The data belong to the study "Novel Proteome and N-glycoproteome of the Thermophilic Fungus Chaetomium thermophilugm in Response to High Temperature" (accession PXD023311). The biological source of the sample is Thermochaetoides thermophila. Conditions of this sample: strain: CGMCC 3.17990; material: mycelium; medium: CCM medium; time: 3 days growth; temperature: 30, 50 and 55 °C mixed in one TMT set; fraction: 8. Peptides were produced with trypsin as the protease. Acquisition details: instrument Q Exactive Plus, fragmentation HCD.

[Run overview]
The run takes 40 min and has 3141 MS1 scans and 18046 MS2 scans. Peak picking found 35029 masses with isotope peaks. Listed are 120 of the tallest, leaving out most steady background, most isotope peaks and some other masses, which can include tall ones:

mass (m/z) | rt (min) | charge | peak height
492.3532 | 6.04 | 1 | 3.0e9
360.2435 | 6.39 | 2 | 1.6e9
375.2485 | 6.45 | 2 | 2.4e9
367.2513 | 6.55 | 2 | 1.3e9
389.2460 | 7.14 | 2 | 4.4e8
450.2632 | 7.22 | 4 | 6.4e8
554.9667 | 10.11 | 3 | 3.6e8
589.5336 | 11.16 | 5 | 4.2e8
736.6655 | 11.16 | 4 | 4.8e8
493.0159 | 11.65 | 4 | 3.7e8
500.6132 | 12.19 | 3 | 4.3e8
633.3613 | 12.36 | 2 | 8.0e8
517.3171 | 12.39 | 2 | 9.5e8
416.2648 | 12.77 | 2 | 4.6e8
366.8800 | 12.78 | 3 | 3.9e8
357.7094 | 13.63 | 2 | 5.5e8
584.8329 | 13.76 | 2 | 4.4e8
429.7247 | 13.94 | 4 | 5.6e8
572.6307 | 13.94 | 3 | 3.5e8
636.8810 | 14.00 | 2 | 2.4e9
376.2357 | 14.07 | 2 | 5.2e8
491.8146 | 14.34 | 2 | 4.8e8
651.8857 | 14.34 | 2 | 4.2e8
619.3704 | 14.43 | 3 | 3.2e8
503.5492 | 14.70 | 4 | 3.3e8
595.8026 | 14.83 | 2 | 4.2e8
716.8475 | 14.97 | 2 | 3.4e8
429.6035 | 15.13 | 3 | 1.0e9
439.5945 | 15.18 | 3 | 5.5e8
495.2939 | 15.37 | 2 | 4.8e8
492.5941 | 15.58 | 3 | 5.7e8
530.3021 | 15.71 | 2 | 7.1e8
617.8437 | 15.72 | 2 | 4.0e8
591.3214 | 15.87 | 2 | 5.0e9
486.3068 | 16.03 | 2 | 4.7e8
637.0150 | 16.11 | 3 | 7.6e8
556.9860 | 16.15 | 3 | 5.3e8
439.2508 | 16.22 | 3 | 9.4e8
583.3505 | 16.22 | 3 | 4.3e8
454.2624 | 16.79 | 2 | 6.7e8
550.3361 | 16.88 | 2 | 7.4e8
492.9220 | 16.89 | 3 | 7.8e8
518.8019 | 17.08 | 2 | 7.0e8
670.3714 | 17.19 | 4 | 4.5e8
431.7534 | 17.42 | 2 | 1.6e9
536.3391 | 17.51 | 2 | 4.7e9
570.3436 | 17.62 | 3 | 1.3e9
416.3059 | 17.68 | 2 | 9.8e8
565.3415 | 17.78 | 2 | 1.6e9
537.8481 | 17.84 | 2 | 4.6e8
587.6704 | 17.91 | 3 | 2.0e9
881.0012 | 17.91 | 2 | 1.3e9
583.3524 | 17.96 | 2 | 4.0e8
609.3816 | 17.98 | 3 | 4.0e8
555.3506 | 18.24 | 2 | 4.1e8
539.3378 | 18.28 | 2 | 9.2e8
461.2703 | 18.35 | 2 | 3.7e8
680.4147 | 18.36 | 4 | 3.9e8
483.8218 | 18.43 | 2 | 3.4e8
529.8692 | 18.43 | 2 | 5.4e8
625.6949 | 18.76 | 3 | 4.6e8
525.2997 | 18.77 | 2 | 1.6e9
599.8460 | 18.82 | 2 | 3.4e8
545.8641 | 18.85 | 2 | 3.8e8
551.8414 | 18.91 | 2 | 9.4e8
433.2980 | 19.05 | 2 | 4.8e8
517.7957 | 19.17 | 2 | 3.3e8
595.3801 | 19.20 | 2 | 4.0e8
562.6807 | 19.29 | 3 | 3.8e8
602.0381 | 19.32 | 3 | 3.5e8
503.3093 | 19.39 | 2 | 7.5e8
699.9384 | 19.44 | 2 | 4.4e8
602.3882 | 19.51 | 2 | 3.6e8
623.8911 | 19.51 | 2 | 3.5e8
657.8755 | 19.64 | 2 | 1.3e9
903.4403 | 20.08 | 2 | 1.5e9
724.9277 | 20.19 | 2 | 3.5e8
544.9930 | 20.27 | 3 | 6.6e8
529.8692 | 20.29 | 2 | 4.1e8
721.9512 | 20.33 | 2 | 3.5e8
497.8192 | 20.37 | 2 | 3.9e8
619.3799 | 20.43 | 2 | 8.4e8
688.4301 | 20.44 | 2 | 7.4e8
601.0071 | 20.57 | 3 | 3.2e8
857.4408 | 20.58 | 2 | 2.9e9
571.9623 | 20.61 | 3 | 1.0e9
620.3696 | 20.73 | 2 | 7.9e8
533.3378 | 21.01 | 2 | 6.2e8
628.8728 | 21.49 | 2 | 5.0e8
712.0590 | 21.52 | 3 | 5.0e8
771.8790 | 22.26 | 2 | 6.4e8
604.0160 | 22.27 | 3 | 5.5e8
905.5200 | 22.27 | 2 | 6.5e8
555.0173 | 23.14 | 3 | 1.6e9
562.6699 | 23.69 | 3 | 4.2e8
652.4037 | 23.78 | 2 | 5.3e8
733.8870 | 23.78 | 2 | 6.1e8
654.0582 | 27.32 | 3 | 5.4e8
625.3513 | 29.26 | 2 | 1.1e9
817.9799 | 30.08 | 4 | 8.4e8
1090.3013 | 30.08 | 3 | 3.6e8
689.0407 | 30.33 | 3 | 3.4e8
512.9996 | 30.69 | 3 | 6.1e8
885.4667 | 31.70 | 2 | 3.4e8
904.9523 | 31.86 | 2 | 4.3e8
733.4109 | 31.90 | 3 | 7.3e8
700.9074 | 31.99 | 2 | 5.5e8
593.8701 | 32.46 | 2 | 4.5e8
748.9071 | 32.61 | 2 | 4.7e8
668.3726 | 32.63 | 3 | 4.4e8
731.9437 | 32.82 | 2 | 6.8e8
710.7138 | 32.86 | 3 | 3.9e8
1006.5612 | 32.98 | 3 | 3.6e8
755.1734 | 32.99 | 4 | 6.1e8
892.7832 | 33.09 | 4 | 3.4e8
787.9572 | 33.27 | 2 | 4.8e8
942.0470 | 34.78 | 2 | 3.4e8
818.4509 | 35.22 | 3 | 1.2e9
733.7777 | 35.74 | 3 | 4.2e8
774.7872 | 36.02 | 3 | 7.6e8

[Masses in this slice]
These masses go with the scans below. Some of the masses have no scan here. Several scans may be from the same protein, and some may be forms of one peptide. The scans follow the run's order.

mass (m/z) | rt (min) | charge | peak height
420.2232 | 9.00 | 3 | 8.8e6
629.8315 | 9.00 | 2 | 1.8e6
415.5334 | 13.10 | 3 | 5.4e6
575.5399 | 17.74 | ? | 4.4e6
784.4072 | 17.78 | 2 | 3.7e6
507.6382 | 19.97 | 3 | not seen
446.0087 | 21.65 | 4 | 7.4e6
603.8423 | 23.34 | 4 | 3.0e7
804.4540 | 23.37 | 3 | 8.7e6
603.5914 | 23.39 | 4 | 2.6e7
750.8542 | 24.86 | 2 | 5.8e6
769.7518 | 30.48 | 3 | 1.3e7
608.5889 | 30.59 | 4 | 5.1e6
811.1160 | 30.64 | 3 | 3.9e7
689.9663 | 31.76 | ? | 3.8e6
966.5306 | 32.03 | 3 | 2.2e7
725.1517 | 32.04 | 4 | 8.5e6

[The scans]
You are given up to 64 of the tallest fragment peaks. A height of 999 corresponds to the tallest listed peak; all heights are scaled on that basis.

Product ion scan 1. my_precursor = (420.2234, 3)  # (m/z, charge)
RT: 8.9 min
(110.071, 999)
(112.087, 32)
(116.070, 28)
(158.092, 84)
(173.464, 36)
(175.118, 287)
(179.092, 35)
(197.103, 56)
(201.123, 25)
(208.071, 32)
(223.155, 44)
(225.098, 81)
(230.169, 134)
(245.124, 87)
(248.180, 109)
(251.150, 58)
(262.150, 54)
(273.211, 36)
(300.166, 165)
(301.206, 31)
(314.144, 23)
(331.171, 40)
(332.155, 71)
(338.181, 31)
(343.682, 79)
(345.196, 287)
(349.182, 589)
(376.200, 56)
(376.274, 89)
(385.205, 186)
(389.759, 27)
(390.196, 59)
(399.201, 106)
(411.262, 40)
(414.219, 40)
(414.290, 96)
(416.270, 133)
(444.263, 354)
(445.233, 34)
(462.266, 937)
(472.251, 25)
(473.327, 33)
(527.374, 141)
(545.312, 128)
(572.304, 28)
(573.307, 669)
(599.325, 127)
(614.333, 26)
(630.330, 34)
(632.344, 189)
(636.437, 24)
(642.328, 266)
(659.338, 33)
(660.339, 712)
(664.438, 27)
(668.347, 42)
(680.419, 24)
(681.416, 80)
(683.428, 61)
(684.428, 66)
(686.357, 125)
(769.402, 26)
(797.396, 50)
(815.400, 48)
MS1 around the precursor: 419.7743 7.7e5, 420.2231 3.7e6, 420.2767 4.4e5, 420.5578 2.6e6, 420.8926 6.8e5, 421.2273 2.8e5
Putative peptide: (+229.16)-DVESHLSSR, probability 0.99
From: Large ribosomal subunit protein uL22 (CTHT_0067970, G0SGY1, Chaetomium thermophilum)
Identified fragments: 175.118 y1, 262.150 y2, 349.182 y3, 462.266 y4, 599.325 y5, 300.166 y5(2+), 686.357 y6, 343.682 y6(2+), 815.400 y7, 345.196 b1, 444.263 b2, 573.307 b3, 660.339 b4, 797.396 b5, 399.201 b5(2+), 158.092 y1-17, 245.124 y2-17, 331.171 y3-18, 332.155 y3-17, 668.347 y6-18, 642.328 b4-18, 390.196 b5-18(2+), 416.270 a2, 545.312 a3, 632.344 a4, 769.402 a5, 414.219 prec-18(3+), 197.103 int. SH-28, 201.123 int. LS, 223.155 int. HL-28, 225.098 int. SH, 251.150 int. HL, 338.181 int. SHL, 110.071 immonium H, 112.087 immonium R-17, 230.169 whole tag

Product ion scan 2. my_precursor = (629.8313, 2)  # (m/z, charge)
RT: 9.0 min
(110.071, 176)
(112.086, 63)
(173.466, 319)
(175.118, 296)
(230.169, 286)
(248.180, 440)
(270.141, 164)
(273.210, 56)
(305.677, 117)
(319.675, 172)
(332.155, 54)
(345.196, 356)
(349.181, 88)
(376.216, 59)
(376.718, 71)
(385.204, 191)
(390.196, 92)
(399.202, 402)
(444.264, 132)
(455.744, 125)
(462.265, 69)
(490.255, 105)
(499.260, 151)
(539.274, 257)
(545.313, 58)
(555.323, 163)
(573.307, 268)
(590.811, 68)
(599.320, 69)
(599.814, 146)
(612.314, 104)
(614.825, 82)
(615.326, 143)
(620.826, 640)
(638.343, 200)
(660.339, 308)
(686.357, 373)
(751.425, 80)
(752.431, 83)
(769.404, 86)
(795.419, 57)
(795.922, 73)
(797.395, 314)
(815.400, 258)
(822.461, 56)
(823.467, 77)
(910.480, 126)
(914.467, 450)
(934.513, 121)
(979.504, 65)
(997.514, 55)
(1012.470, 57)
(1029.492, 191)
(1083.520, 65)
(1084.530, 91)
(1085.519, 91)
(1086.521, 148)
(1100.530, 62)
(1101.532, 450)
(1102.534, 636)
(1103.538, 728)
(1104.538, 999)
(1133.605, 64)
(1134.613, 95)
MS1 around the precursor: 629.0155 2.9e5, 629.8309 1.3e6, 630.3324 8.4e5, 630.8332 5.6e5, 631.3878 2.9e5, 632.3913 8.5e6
The same neutral mass as scan 1, at another charge and at about the same time. The peaks in common include that scan's b5, b5(2+), y1, y3, y4, y5, y6 and y7.
Putative peptide: (+229.16)-DVESHLSSR, probability 0.99
From: Large ribosomal subunit protein uL22 (CTHT_0067970, G0SGY1, Chaetomium thermophilum)
Identified fragments: 175.118 y1, 349.181 y3, 462.265 y4, 599.320 y5, 686.357 y6, 815.400 y7, 914.467 y8, 345.196 b1, 444.264 b2, 573.307 b3, 660.339 b4, 797.395 b5, 399.202 b5(2+), 910.480 b6, 455.744 b6(2+), 997.514 b7, 499.260 b7(2+), 332.155 y3-17, 390.196 b5-18(2+), 979.504 b7-18, 490.255 b7-18(2+), 545.313 a3, 769.404 a5, 620.826 prec-18(2+), 110.071 immonium H, 112.086 immonium R-17, 230.169 whole tag

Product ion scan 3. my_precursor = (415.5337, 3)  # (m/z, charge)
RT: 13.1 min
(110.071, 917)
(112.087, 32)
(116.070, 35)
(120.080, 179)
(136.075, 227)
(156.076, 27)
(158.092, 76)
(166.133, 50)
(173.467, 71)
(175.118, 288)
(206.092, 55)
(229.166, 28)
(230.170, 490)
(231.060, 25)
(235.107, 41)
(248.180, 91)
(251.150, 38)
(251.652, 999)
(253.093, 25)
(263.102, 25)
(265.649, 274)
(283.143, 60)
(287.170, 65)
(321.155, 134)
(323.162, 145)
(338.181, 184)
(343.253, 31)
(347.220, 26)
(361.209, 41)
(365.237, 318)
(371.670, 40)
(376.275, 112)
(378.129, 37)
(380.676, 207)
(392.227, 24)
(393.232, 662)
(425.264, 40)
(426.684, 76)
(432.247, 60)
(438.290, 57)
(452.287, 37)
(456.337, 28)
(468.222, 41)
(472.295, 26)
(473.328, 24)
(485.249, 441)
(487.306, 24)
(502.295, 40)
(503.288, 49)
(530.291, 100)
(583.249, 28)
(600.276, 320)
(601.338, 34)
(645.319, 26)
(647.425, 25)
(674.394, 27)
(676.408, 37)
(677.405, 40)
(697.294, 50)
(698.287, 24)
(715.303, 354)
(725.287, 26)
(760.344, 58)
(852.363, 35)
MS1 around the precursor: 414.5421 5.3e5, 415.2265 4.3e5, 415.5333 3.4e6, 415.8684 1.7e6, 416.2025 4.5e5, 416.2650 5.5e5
Putative peptide: (+229.16)-YHDDFYR, probability 0.99
From: Mannan endo-1,4-beta-mannosidase A (CTHT_0000550, G0RYT9, Chaetomium thermophilum)
Identified fragments: 175.118 y1, 338.181 y2, 485.249 y3, 600.276 y4, 715.303 y5, 852.363 y6, 426.684 y6(2+), 393.232 b1, 530.291 b2, 265.649 b2(2+), 645.319 b3, 323.162 b3(2+), 760.344 b4, 380.676 b4(2+), 158.092 y1-17, 321.155 y2-17, 468.222 y3-17, 583.249 y4-17, 697.294 y5-18, 371.670 b4-18(2+), 365.237 a1, 502.295 a2, 231.060 int. DD, 235.107 int. DF-28, 253.093 int. HD, 263.102 int. DF, 378.129 int. DDF, 110.071 immonium H, 112.087 immonium R-17, 120.080 immonium F, 136.075 immonium Y, 230.170 whole tag

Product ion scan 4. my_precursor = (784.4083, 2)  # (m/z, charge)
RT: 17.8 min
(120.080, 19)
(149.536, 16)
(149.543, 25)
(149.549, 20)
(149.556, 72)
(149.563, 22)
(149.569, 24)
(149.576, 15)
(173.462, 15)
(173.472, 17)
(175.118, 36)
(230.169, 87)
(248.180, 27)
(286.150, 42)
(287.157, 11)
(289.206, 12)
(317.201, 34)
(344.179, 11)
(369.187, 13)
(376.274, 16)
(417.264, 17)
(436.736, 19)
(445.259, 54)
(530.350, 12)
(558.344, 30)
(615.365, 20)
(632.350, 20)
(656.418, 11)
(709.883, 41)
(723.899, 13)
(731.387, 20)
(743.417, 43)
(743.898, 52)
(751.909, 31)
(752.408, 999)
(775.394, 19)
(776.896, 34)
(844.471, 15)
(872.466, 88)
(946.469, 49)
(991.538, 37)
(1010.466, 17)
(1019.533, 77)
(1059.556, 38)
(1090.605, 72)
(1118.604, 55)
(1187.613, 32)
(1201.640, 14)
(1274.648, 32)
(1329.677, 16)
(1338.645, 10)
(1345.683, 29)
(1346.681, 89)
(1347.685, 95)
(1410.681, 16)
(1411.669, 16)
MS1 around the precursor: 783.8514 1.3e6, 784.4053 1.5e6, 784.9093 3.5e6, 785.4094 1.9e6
Putative peptide: (+229.16)-SQLGQEFVM(+15.99)QR, probability 0.99
From: Phenol 2-monooxygenase-like protein (CTHT_0053520, G0SDZ2, Chaetomium thermophilum)
Identified fragments: 175.118 y1, 1010.466 y8, 317.201 b1, 445.259 b2, 558.344 b3, 615.365 b4, 743.417 b5, 872.466 b6, 1019.533 b7, 1118.604 b8, 286.150 y2-17, 632.350 y5-64, 946.469 y8-64, 1059.556 y9-64, 1187.613 y10-64, 1201.640 b9-64, 289.206 a1, 417.264 a2, 530.350 a3, 844.471 a6, 991.538 a7, 1090.605 a8, 752.408 prec-64(2+), 775.394 prec-18(2+), 120.080 immonium F, 230.169 whole tag

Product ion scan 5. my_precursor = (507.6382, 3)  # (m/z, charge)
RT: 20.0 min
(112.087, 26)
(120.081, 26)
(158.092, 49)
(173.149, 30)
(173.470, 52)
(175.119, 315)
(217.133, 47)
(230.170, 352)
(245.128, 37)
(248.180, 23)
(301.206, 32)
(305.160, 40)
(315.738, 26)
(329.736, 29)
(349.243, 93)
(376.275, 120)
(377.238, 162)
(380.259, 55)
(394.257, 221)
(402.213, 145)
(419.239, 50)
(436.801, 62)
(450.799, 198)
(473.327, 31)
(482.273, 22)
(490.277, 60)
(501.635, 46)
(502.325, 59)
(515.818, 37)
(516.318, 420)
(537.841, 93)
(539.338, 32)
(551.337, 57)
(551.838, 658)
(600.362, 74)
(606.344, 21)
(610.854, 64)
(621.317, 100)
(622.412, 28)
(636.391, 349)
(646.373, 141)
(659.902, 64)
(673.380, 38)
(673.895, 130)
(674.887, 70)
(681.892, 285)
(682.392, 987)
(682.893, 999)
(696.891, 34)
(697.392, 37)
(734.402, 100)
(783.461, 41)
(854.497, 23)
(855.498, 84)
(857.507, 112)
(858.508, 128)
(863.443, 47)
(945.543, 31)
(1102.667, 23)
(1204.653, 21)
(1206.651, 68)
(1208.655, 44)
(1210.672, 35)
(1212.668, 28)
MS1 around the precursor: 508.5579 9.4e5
Putative peptide: (+229.16)-AK(+229.16)EIMAPFR, probability 0.99
From: Phenol 2-monooxygenase-like protein (CTHT_0053520, G0SDZ2, Chaetomium thermophilum)
Identified fragments: 175.119 y1, 419.239 y3, 490.277 y4, 621.317 y5, 734.402 y6, 863.443 y7, 610.854 y8(2+), 301.206 b1, 329.736 b2(2+), 394.257 b3(2+), 450.799 b4(2+), 516.318 b5(2+), 1102.667 b6, 551.838 b6(2+), 600.362 b7(2+), 673.895 b8(2+), 158.092 y1-17, 305.160 y2-17, 402.213 y3-17, 501.635 prec-18(3+), 112.087 immonium R-17, 120.081 immonium F, 230.170 whole tag

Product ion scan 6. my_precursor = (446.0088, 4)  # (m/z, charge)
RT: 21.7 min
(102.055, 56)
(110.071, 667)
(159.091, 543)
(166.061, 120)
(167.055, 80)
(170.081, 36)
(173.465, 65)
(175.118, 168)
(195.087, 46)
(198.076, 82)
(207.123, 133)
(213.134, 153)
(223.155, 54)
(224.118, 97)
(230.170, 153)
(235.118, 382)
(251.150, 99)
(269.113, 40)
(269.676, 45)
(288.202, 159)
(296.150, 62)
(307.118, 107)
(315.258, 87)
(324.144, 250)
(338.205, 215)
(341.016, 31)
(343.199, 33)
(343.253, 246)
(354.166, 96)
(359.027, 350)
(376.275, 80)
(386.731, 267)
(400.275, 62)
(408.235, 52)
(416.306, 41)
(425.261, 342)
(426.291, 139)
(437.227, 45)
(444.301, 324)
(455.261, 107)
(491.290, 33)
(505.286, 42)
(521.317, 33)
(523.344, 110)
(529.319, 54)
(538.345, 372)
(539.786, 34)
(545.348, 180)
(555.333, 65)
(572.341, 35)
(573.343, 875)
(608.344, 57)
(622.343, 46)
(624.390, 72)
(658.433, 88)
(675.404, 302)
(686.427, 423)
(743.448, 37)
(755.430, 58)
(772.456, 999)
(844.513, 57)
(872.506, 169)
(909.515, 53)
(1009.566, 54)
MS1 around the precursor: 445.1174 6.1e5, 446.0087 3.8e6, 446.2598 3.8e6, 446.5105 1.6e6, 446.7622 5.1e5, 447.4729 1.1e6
Putative peptide: (+229.16)-LTELWHPHLHLR, probability 0.99
From: Uncharacterized protein (CTHT_0020530, G0S3C6, Chaetomium thermophilum)
Identified fragments: 175.118 y1, 288.202 y2, 425.261 y3, 213.134 y3(2+), 538.345 y4, 269.676 y4(2+), 675.404 y5, 338.205 y5(2+), 772.456 y6, 386.731 y6(2+), 909.515 y7, 455.261 y7(2+), 343.253 b1, 444.301 b2, 573.343 b3, 686.427 b4, 872.506 b5, 1009.566 b6, 505.286 b6(2+), 622.343 b8(2+), 408.235 y3-17, 521.317 y4-17, 755.430 y6-17, 539.786 y8-17(2+), 426.291 b2-18, 555.333 b3-18, 315.258 a1, 416.306 a2, 545.348 a3, 658.433 a4, 844.513 a5, 207.123 int. HP-28, 223.155 int. HL-28, 235.118 int. HP, 251.150 int. HL, 296.150 int. WH-28, 324.144 int. WH, 437.227 int. LWH, 102.055 immonium E, 110.071 immonium H, 159.091 immonium W, 230.170 whole tag

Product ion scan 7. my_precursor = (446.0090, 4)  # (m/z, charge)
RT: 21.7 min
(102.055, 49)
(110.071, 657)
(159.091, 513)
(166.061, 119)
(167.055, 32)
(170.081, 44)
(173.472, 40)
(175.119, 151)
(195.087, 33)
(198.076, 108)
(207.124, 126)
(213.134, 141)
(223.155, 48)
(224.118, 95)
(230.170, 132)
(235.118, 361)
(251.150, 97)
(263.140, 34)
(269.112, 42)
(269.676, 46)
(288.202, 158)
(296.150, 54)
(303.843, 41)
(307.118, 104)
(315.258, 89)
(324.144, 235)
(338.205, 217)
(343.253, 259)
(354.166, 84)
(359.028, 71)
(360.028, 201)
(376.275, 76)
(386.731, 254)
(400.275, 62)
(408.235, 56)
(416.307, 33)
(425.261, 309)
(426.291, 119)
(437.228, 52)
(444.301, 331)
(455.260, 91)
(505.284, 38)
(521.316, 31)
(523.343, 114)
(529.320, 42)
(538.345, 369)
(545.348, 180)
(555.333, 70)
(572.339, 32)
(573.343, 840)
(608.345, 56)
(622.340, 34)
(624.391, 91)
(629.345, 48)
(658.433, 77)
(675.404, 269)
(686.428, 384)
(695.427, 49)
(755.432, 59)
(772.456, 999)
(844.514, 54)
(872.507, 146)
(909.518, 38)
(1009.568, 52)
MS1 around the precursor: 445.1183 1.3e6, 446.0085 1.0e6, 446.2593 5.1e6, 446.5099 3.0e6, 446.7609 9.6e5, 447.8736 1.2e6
The same precursor as scan 6 and at about the same time. Shared peaks include scan 6's y4, y4(2+), y5, y5(2+), y6, y6(2+), y7 and y7(2+).
Putative peptide: (+229.16)-LTELWHPHLHLR, probability 0.99
From: Uncharacterized protein (CTHT_0020530, G0S3C6, Chaetomium thermophilum)
Identified fragments: 175.119 y1, 288.202 y2, 425.261 y3, 213.134 y3(2+), 538.345 y4, 269.676 y4(2+), 675.404 y5, 338.205 y5(2+), 772.456 y6, 386.731 y6(2+), 909.518 y7, 455.260 y7(2+), 303.843 y7(3+), 343.253 b1, 444.301 b2, 573.343 b3, 686.428 b4, 872.507 b5, 1009.568 b6, 505.284 b6(2+), 622.340 b8(2+), 408.235 y3-17, 521.316 y4-17, 755.432 y6-17, 426.291 b2-18, 555.333 b3-18, 315.258 a1, 416.307 a2, 545.348 a3, 658.433 a4, 844.514 a5, 207.124 int. HP-28, 223.155 int. HL-28, 235.118 int. HP, 251.150 int. HL, 296.150 int. WH-28, 324.144 int. WH, 437.228 int. LWH, 102.055 immonium E, 110.071 immonium H, 159.091 immonium W, 230.170 whole tag

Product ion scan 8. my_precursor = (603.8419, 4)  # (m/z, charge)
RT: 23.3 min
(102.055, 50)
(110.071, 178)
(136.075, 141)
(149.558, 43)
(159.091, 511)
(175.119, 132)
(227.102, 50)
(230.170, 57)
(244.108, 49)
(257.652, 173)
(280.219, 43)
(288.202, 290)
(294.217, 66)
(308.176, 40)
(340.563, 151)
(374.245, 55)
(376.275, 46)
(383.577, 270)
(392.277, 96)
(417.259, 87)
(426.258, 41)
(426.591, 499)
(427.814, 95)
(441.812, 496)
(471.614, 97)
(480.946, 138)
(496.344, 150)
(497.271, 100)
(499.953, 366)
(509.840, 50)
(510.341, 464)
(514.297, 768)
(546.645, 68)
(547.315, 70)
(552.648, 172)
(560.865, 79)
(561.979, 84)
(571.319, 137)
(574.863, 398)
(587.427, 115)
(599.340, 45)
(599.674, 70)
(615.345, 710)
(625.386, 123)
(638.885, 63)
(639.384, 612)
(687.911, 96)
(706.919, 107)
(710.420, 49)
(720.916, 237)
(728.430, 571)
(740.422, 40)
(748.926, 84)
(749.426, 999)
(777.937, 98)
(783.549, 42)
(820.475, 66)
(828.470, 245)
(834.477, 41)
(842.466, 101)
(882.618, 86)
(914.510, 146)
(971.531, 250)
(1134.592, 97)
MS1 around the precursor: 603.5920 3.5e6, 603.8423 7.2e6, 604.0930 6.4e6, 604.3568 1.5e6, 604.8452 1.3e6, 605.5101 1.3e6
Putative peptide: (+229.16)-K(+229.16)PVVHEEYGWLTPELR isolated at M+1, probability 0.99
From: Mannan endo-1,4-beta-mannosidase A (CTHT_0000550, G0RYT9, Chaetomium thermophilum)
Identified fragments: 175.119 y1, 288.202 y2, 514.297 y4, 257.652 y4(2+), 615.345 y5, 308.176 y5(2+), 728.430 y6, 914.510 y7, 971.531 y8, 1134.592 y9, 587.427 b1, 294.217 b1(2+), 783.549 b3, 392.277 b3(2+), 882.618 b4, 441.812 b4(2+), 510.341 b5(2+), 340.563 b5(3+), 574.863 b6(2+), 383.577 b6(3+), 639.384 b7(2+), 426.591 b7(3+), 720.916 b8(2+), 480.946 b8(3+), 749.426 b9(2+), 499.953 b9(3+), 842.466 b10(2+), 561.979 b10(3+), 599.674 b11(3+), 497.271 y4-17, 710.420 y6-18, 740.422 b9-18(2+), 599.340 prec-17(4+), 227.102 int. PE, 244.108 int. GW, 102.055 immonium E, 110.071 immonium H, 136.075 immonium Y, 159.091 immonium W, 230.170 whole tag

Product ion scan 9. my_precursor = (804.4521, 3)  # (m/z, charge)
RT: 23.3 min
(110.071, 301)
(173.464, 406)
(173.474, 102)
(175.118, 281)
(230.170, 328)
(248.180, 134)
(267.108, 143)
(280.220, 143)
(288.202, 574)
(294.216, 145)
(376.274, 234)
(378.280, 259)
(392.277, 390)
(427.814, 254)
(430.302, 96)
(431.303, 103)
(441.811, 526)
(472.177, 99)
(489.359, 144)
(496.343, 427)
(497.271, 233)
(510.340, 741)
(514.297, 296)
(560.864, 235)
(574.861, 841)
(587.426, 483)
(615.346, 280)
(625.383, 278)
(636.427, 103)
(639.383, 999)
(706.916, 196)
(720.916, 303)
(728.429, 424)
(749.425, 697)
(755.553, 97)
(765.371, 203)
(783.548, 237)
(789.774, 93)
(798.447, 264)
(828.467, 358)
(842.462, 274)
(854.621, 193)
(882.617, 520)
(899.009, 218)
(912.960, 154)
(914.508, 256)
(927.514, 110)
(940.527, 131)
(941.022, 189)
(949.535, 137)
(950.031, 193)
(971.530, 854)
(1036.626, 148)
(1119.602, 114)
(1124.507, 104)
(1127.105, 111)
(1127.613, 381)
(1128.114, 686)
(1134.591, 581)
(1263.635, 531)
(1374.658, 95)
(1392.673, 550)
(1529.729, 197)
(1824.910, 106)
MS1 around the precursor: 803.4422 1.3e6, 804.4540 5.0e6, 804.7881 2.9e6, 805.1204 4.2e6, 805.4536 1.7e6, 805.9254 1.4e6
Putative peptide: (+229.16)-K(+229.16)PVVHEEYGWLTPELR, probability 0.99
From: Mannan endo-1,4-beta-mannosidase A (CTHT_0000550, G0RYT9, Chaetomium thermophilum)
Identified fragments: 175.118 y1, 288.202 y2, 514.297 y4, 615.346 y5, 728.429 y6, 914.508 y7, 971.530 y8, 1134.591 y9, 1263.635 y10, 1392.673 y11, 1529.729 y12, 765.371 y12(2+), 1824.910 y15, 912.960 y15(2+), 587.426 b1, 294.216 b1(2+), 783.548 b3, 392.277 b3(2+), 882.617 b4, 441.811 b4(2+), 510.340 b5(2+), 574.861 b6(2+), 639.383 b7(2+), 720.916 b8(2+), 749.425 b9(2+), 842.462 b10(2+), 899.009 b11(2+), 949.535 b12(2+), 497.271 y4-17, 1374.658 y11-18, 940.527 b12-18(2+), 941.022 b12-17(2+), 755.553 a3, 854.621 a4, 798.447 prec-18(3+), 267.108 int. HE, 110.071 immonium H, 230.170 whole tag, 950.031 b12(2+)+i

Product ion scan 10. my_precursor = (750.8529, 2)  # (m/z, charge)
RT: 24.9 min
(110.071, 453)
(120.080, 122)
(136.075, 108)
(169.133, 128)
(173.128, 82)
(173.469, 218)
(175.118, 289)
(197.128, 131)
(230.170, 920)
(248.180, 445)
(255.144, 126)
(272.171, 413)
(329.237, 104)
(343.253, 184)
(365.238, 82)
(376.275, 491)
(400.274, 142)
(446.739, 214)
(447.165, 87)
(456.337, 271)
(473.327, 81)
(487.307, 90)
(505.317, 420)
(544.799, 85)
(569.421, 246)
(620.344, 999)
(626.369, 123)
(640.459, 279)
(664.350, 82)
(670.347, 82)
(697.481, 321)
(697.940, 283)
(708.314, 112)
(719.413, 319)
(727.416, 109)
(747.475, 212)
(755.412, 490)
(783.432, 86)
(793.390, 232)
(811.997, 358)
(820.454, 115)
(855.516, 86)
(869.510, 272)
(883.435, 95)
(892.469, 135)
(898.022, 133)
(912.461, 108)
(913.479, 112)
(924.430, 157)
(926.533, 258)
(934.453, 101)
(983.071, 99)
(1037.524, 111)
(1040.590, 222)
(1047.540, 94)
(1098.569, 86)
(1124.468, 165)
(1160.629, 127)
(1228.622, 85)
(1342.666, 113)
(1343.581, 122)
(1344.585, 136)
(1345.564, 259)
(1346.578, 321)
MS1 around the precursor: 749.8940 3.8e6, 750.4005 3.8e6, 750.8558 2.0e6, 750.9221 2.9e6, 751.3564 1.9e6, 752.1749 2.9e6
Putative peptide: (+229.16)-FSAEEMLC(+57.02)ER, probability 0.90
From: Ubiquitin carboxyl-terminal hydrolase (CTHT_0056860, G0SCD8, Chaetomium thermophilum)
Identified fragments: 175.118 y1, 708.314 y5, 1124.468 y9, 664.350 b4, 793.390 b5, 924.430 b6, 447.165 y3-17, 120.080 immonium F, 230.170 whole tag

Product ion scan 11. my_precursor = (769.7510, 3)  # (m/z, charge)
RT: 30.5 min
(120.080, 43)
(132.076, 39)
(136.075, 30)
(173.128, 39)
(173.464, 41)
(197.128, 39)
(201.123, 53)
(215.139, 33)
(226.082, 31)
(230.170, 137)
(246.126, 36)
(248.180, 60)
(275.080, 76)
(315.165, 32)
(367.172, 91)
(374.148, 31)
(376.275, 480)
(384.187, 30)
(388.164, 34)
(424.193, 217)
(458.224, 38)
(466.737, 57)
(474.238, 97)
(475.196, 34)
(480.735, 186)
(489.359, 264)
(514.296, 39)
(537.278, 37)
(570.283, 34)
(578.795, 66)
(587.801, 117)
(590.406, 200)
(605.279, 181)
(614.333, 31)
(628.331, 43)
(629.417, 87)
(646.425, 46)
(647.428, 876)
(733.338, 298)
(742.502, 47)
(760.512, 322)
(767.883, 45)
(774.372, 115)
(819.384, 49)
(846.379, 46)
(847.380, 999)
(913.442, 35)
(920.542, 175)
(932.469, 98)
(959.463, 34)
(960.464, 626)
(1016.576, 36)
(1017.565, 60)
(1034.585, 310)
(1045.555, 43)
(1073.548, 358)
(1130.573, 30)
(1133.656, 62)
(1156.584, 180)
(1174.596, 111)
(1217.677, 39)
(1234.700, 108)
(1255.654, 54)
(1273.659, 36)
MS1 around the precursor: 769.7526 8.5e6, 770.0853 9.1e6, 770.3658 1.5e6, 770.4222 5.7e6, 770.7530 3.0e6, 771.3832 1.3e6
Putative peptide: (+229.16)-DEMQNIITVNC(+57.02)LGTLK(+229.16), probability 0.99
From: Very-long-chain 3-oxoacyl-CoA reductase (CTHT_0036260, G0S7B5, Chaetomium thermophilum)
Identified fragments: 376.275 y1, 489.359 y2, 590.406 y3, 647.428 y4, 760.512 y5, 920.542 y6, 1034.585 y7, 1133.656 y8, 1234.700 y9, 474.238 b2, 605.279 b3, 733.338 b4, 847.380 b5, 960.464 b6, 1073.548 b7, 1174.596 b8, 1273.659 b9, 629.417 y4-18, 742.502 y5-18, 1016.576 y7-18, 1017.565 y7-17, 1217.677 y9-17, 1156.584 b8-18, 1255.654 b9-18, 819.384 a5, 932.469 a6, 1045.555 a7, 173.128 int. TV-28, 197.128 int. IT-18, 201.123 int. TV, 215.139 int. IT, 275.080 int. NC(+57.02), 315.165 int. TVN, 374.148 int. MQN, 388.164 int. NC(+57.02)L, 475.196 int. TVNC(+57.02), 230.170 whole tag

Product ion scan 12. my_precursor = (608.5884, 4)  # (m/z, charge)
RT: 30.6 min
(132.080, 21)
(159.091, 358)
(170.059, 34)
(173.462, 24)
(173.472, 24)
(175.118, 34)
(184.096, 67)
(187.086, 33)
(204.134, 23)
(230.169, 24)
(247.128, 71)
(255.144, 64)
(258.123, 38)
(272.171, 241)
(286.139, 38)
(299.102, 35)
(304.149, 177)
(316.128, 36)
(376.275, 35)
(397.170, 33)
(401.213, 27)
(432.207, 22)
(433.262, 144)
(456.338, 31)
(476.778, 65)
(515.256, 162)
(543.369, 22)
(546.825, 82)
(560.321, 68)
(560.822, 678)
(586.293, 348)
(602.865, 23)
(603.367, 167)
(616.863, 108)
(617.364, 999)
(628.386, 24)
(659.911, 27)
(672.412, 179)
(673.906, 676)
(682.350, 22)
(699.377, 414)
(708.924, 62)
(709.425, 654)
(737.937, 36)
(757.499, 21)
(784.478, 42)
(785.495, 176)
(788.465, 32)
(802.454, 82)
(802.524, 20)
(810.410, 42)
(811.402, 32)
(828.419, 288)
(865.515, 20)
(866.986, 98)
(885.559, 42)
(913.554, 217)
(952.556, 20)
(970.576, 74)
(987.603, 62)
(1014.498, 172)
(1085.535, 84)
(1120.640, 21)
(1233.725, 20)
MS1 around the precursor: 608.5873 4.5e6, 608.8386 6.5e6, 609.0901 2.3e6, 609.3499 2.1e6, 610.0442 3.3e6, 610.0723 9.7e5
Putative peptide: (+229.16)-YK(+229.16)DSPAILAWELANEPR, probability 0.99
From: Mannan endo-1,4-beta-mannosidase A (CTHT_0000550, G0RYT9, Chaetomium thermophilum)
Identified fragments: 175.118 y1, 272.171 y2, 401.213 y3, 515.256 y4, 586.293 y5, 699.377 y6, 828.419 y7, 1014.498 y8, 1085.535 y9, 865.515 b3, 433.262 b3(2+), 952.556 b4, 476.778 b4(2+), 1120.640 b6, 560.822 b6(2+), 1233.725 b7, 617.364 b7(2+), 673.906 b8(2+), 709.425 b9(2+), 866.986 b11(2+), 255.144 y2-17, 682.350 y6-17, 810.410 y7-18, 258.123 int. AW, 316.128 int. WE, 560.321 int. K(+229.16)DS, 159.091 immonium W, 230.169 whole tag

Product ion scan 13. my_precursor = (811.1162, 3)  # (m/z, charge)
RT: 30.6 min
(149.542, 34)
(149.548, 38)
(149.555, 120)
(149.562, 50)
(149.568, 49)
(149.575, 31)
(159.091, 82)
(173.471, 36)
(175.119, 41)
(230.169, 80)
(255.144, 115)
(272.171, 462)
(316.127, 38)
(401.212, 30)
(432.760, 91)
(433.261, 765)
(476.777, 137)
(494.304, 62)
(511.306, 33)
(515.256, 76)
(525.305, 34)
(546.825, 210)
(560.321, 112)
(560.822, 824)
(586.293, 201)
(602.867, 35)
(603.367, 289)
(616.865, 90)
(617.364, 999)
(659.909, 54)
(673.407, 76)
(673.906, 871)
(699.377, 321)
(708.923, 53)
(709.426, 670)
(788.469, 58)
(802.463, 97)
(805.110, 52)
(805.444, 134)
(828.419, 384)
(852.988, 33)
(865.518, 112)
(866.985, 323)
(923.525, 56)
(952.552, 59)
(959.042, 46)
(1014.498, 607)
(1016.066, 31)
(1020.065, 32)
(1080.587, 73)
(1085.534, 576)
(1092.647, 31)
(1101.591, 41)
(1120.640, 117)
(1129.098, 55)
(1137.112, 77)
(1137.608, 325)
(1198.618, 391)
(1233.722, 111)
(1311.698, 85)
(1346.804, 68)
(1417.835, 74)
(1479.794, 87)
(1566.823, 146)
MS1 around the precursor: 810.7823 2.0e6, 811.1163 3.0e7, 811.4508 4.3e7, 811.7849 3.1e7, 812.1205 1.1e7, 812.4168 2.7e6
Same neutral mass as scan 12, at another charge and at about the same time. Recurring here: that scan's y2, y3, y4, y5, y6, y7, y8 and y9.
Putative peptide: (+229.16)-YK(+229.16)DSPAILAWELANEPR, probability 0.99
From: Mannan endo-1,4-beta-mannosidase A (CTHT_0000550, G0RYT9, Chaetomium thermophilum)
Identified fragments: 175.119 y1, 272.171 y2, 401.212 y3, 515.256 y4, 586.293 y5, 699.377 y6, 828.419 y7, 1014.498 y8, 1085.534 y9, 1198.618 y10, 1311.698 y11, 1479.794 y13, 1566.823 y14, 1020.065 y16(2+), 865.518 b3, 433.261 b3(2+), 952.552 b4, 476.777 b4(2+), 525.305 b5(2+), 1120.640 b6, 560.822 b6(2+), 1233.722 b7, 617.364 b7(2+), 1346.804 b8, 673.906 b8(2+), 1417.835 b9, 709.426 b9(2+), 802.463 b10(2+), 866.985 b11(2+), 923.525 b12(2+), 959.042 b13(2+), 1016.066 b14(2+), 1080.587 b15(2+), 255.144 y2-17, 1092.647 a6, 805.110 prec-18(3+), 805.444 prec-17(3+), 316.127 int. WE, 560.321 int. K(+229.16)DS, 159.091 immonium W, 230.169 whole tag

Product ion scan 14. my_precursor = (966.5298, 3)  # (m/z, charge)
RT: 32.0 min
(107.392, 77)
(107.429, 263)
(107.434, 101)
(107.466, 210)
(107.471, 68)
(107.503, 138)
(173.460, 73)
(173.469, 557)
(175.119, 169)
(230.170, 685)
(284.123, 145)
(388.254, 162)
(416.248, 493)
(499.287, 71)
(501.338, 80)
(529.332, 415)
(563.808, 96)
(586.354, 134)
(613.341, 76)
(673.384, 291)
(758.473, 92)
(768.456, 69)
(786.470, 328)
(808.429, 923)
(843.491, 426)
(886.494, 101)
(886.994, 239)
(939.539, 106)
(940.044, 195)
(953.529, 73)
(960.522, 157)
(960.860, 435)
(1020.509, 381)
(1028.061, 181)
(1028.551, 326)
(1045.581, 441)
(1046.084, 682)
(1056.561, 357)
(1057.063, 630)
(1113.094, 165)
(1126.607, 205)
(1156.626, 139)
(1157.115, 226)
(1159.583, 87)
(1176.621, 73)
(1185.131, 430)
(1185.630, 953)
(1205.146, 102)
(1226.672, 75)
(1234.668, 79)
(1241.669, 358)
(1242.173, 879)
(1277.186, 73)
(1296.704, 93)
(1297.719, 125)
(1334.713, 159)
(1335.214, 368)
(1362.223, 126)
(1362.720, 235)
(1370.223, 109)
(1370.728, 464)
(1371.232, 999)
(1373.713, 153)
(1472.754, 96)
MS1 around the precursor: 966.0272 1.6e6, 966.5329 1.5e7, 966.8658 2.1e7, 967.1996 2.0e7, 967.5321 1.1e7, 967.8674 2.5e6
Putative peptide: (+229.16)-WLGSLGPGEVAIVNVRPDGYVGSIGR, probability 0.99
From: Phenol 2-monooxygenase-like protein (CTHT_0053520, G0SDZ2, Chaetomium thermophilum)
Identified fragments: 175.119 y1, 808.429 y8, 1020.509 y10, 886.494 y17(2+), 1056.561 y21(2+), 1113.094 y22(2+), 1156.626 y23(2+), 1185.131 y24(2+), 1241.669 y25(2+), 416.248 b1, 529.332 b2, 586.354 b3, 673.384 b4, 786.470 b5, 843.491 b6, 1126.607 b9, 1296.704 b11, 939.539 b16(2+), 1045.581 b18(2+), 1205.146 b21(2+), 1277.186 b23(2+), 1159.583 y11-17, 768.456 b5-18, 388.254 a1, 501.338 a2, 758.473 a5, 960.522 prec-18(3+), 960.860 prec-17(3+), 284.123 int. PGE, 230.170 whole tag, 940.044 b16(2+)+i, 1046.084 b18(2+)+i, 1057.063 y21(2+)+i, 1185.630 y24(2+)+i, 1242.173 y25(2+)+i

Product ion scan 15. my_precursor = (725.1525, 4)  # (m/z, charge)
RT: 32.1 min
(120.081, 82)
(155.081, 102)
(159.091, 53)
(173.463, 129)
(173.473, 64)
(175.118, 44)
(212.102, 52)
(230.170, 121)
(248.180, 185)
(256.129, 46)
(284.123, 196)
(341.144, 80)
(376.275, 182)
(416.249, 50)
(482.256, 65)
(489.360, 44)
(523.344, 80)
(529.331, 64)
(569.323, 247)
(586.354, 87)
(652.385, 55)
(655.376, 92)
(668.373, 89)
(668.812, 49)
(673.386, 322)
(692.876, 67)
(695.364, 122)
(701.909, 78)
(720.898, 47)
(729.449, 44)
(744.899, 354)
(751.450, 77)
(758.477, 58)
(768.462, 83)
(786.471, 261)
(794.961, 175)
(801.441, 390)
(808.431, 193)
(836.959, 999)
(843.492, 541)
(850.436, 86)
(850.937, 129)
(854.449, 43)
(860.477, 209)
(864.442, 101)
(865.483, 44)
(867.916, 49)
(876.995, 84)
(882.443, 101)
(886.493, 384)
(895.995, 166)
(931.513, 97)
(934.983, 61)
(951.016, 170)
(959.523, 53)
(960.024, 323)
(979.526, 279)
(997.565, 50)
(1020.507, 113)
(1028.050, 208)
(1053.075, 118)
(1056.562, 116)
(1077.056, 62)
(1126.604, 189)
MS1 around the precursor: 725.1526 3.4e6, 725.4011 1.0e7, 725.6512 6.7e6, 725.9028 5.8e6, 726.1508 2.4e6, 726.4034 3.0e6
Same neutral mass as scan 14, in a different charge state and at about the same time. Shared peaks include that scan's b5, b6, b9, y1, y8, y10, y17(2+) and y21(2+).
Putative peptide: (+229.16)-WLGSLGPGEVAIVNVRPDGYVGSIGR, probability 0.99
From: Phenol 2-monooxygenase-like protein (CTHT_0053520, G0SDZ2, Chaetomium thermophilum)
Identified fragments: 175.118 y1, 808.431 y8, 1020.507 y10, 695.364 y13(2+), 744.899 y14(2+), 801.441 y15(2+), 836.959 y16(2+), 886.493 y17(2+), 951.016 y18(2+), 979.526 y19(2+), 1028.050 y20(2+), 1056.562 y21(2+), 416.249 b1, 529.331 b2, 586.354 b3, 673.386 b4, 786.471 b5, 843.492 b6, 997.565 b8, 1126.604 b9, 655.376 b4-18, 768.462 b5-18, 758.477 a5, 720.898 prec-17(4+), 155.081 int. GP, 212.102 int. GPG, 284.123 int. PGE, 341.144 int. GPGE, 159.091 immonium W, 230.170 whole tag

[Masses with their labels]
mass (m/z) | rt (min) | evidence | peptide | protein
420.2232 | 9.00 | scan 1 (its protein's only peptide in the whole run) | (+229.16)-DVESHLSSR | Large ribosomal subunit protein uL22 (G0SGY1) (rests on one peptide)
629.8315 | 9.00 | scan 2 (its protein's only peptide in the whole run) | (+229.16)-DVESHLSSR | Large ribosomal subunit protein uL22 (G0SGY1) (rests on one peptide)
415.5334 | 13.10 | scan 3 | (+229.16)-YHDDFYR | Mannan endo-1,4-beta-mannosidase A (G0RYT9)
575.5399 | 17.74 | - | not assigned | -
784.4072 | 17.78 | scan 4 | (+229.16)-SQLGQEFVM(+15.99)QR | Phenol 2-monooxygenase-like protein (G0SDZ2)
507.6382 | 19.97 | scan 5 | (+229.16)-AK(+229.16)EIMAPFR | Phenol 2-monooxygenase-like protein (G0SDZ2)
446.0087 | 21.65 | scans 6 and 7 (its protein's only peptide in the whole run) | (+229.16)-LTELWHPHLHLR | Uncharacterized protein (G0S3C6) (rests on one peptide)
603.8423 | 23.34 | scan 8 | (+229.16)-K(+229.16)PVVHEEYGWLTPELR isolated at M+1 | Mannan endo-1,4-beta-mannosidase A (G0RYT9)
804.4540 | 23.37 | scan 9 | (+229.16)-K(+229.16)PVVHEEYGWLTPELR | Mannan endo-1,4-beta-mannosidase A (G0RYT9)
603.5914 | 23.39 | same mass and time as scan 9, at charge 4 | (+229.16)-K(+229.16)PVVHEEYGWLTPELR | Mannan endo-1,4-beta-mannosidase A (G0RYT9)
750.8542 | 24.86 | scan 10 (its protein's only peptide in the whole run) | (+229.16)-FSAEEMLC(+57.02)ER | Ubiquitin carboxyl-terminal hydrolase (G0SCD8) (rests on one peptide)
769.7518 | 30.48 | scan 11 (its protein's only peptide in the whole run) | (+229.16)-DEMQNIITVNC(+57.02)LGTLK(+229.16) | Very-long-chain 3-oxoacyl-CoA reductase (G0S7B5) (rests on one peptide)
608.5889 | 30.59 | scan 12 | (+229.16)-YK(+229.16)DSPAILAWELANEPR | Mannan endo-1,4-beta-mannosidase A (G0RYT9)
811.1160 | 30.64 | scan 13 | (+229.16)-YK(+229.16)DSPAILAWELANEPR | Mannan endo-1,4-beta-mannosidase A (G0RYT9)
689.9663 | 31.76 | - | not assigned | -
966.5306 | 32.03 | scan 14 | (+229.16)-WLGSLGPGEVAIVNVRPDGYVGSIGR | Phenol 2-monooxygenase-like protein (G0SDZ2)
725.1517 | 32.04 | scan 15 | (+229.16)-WLGSLGPGEVAIVNVRPDGYVGSIGR | Phenol 2-monooxygenase-like protein (G0SDZ2)

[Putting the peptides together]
- Scans 3, 8, 9, 12 and 13: 3 peptides of Mannan endo-1,4-beta-mannosidase A (CTHT_0000550, G0RYT9, Chaetomium thermophilum). These scans cover residues 170-176, 195-211 and 320-335 of its 413 residues.
- Scans 4, 5, 14 and 15: 3 peptides of Phenol 2-monooxygenase-like protein (CTHT_0053520, G0SDZ2, Chaetomium thermophilum). These scans cover residues 315-334 and 624-649 of its 683 residues.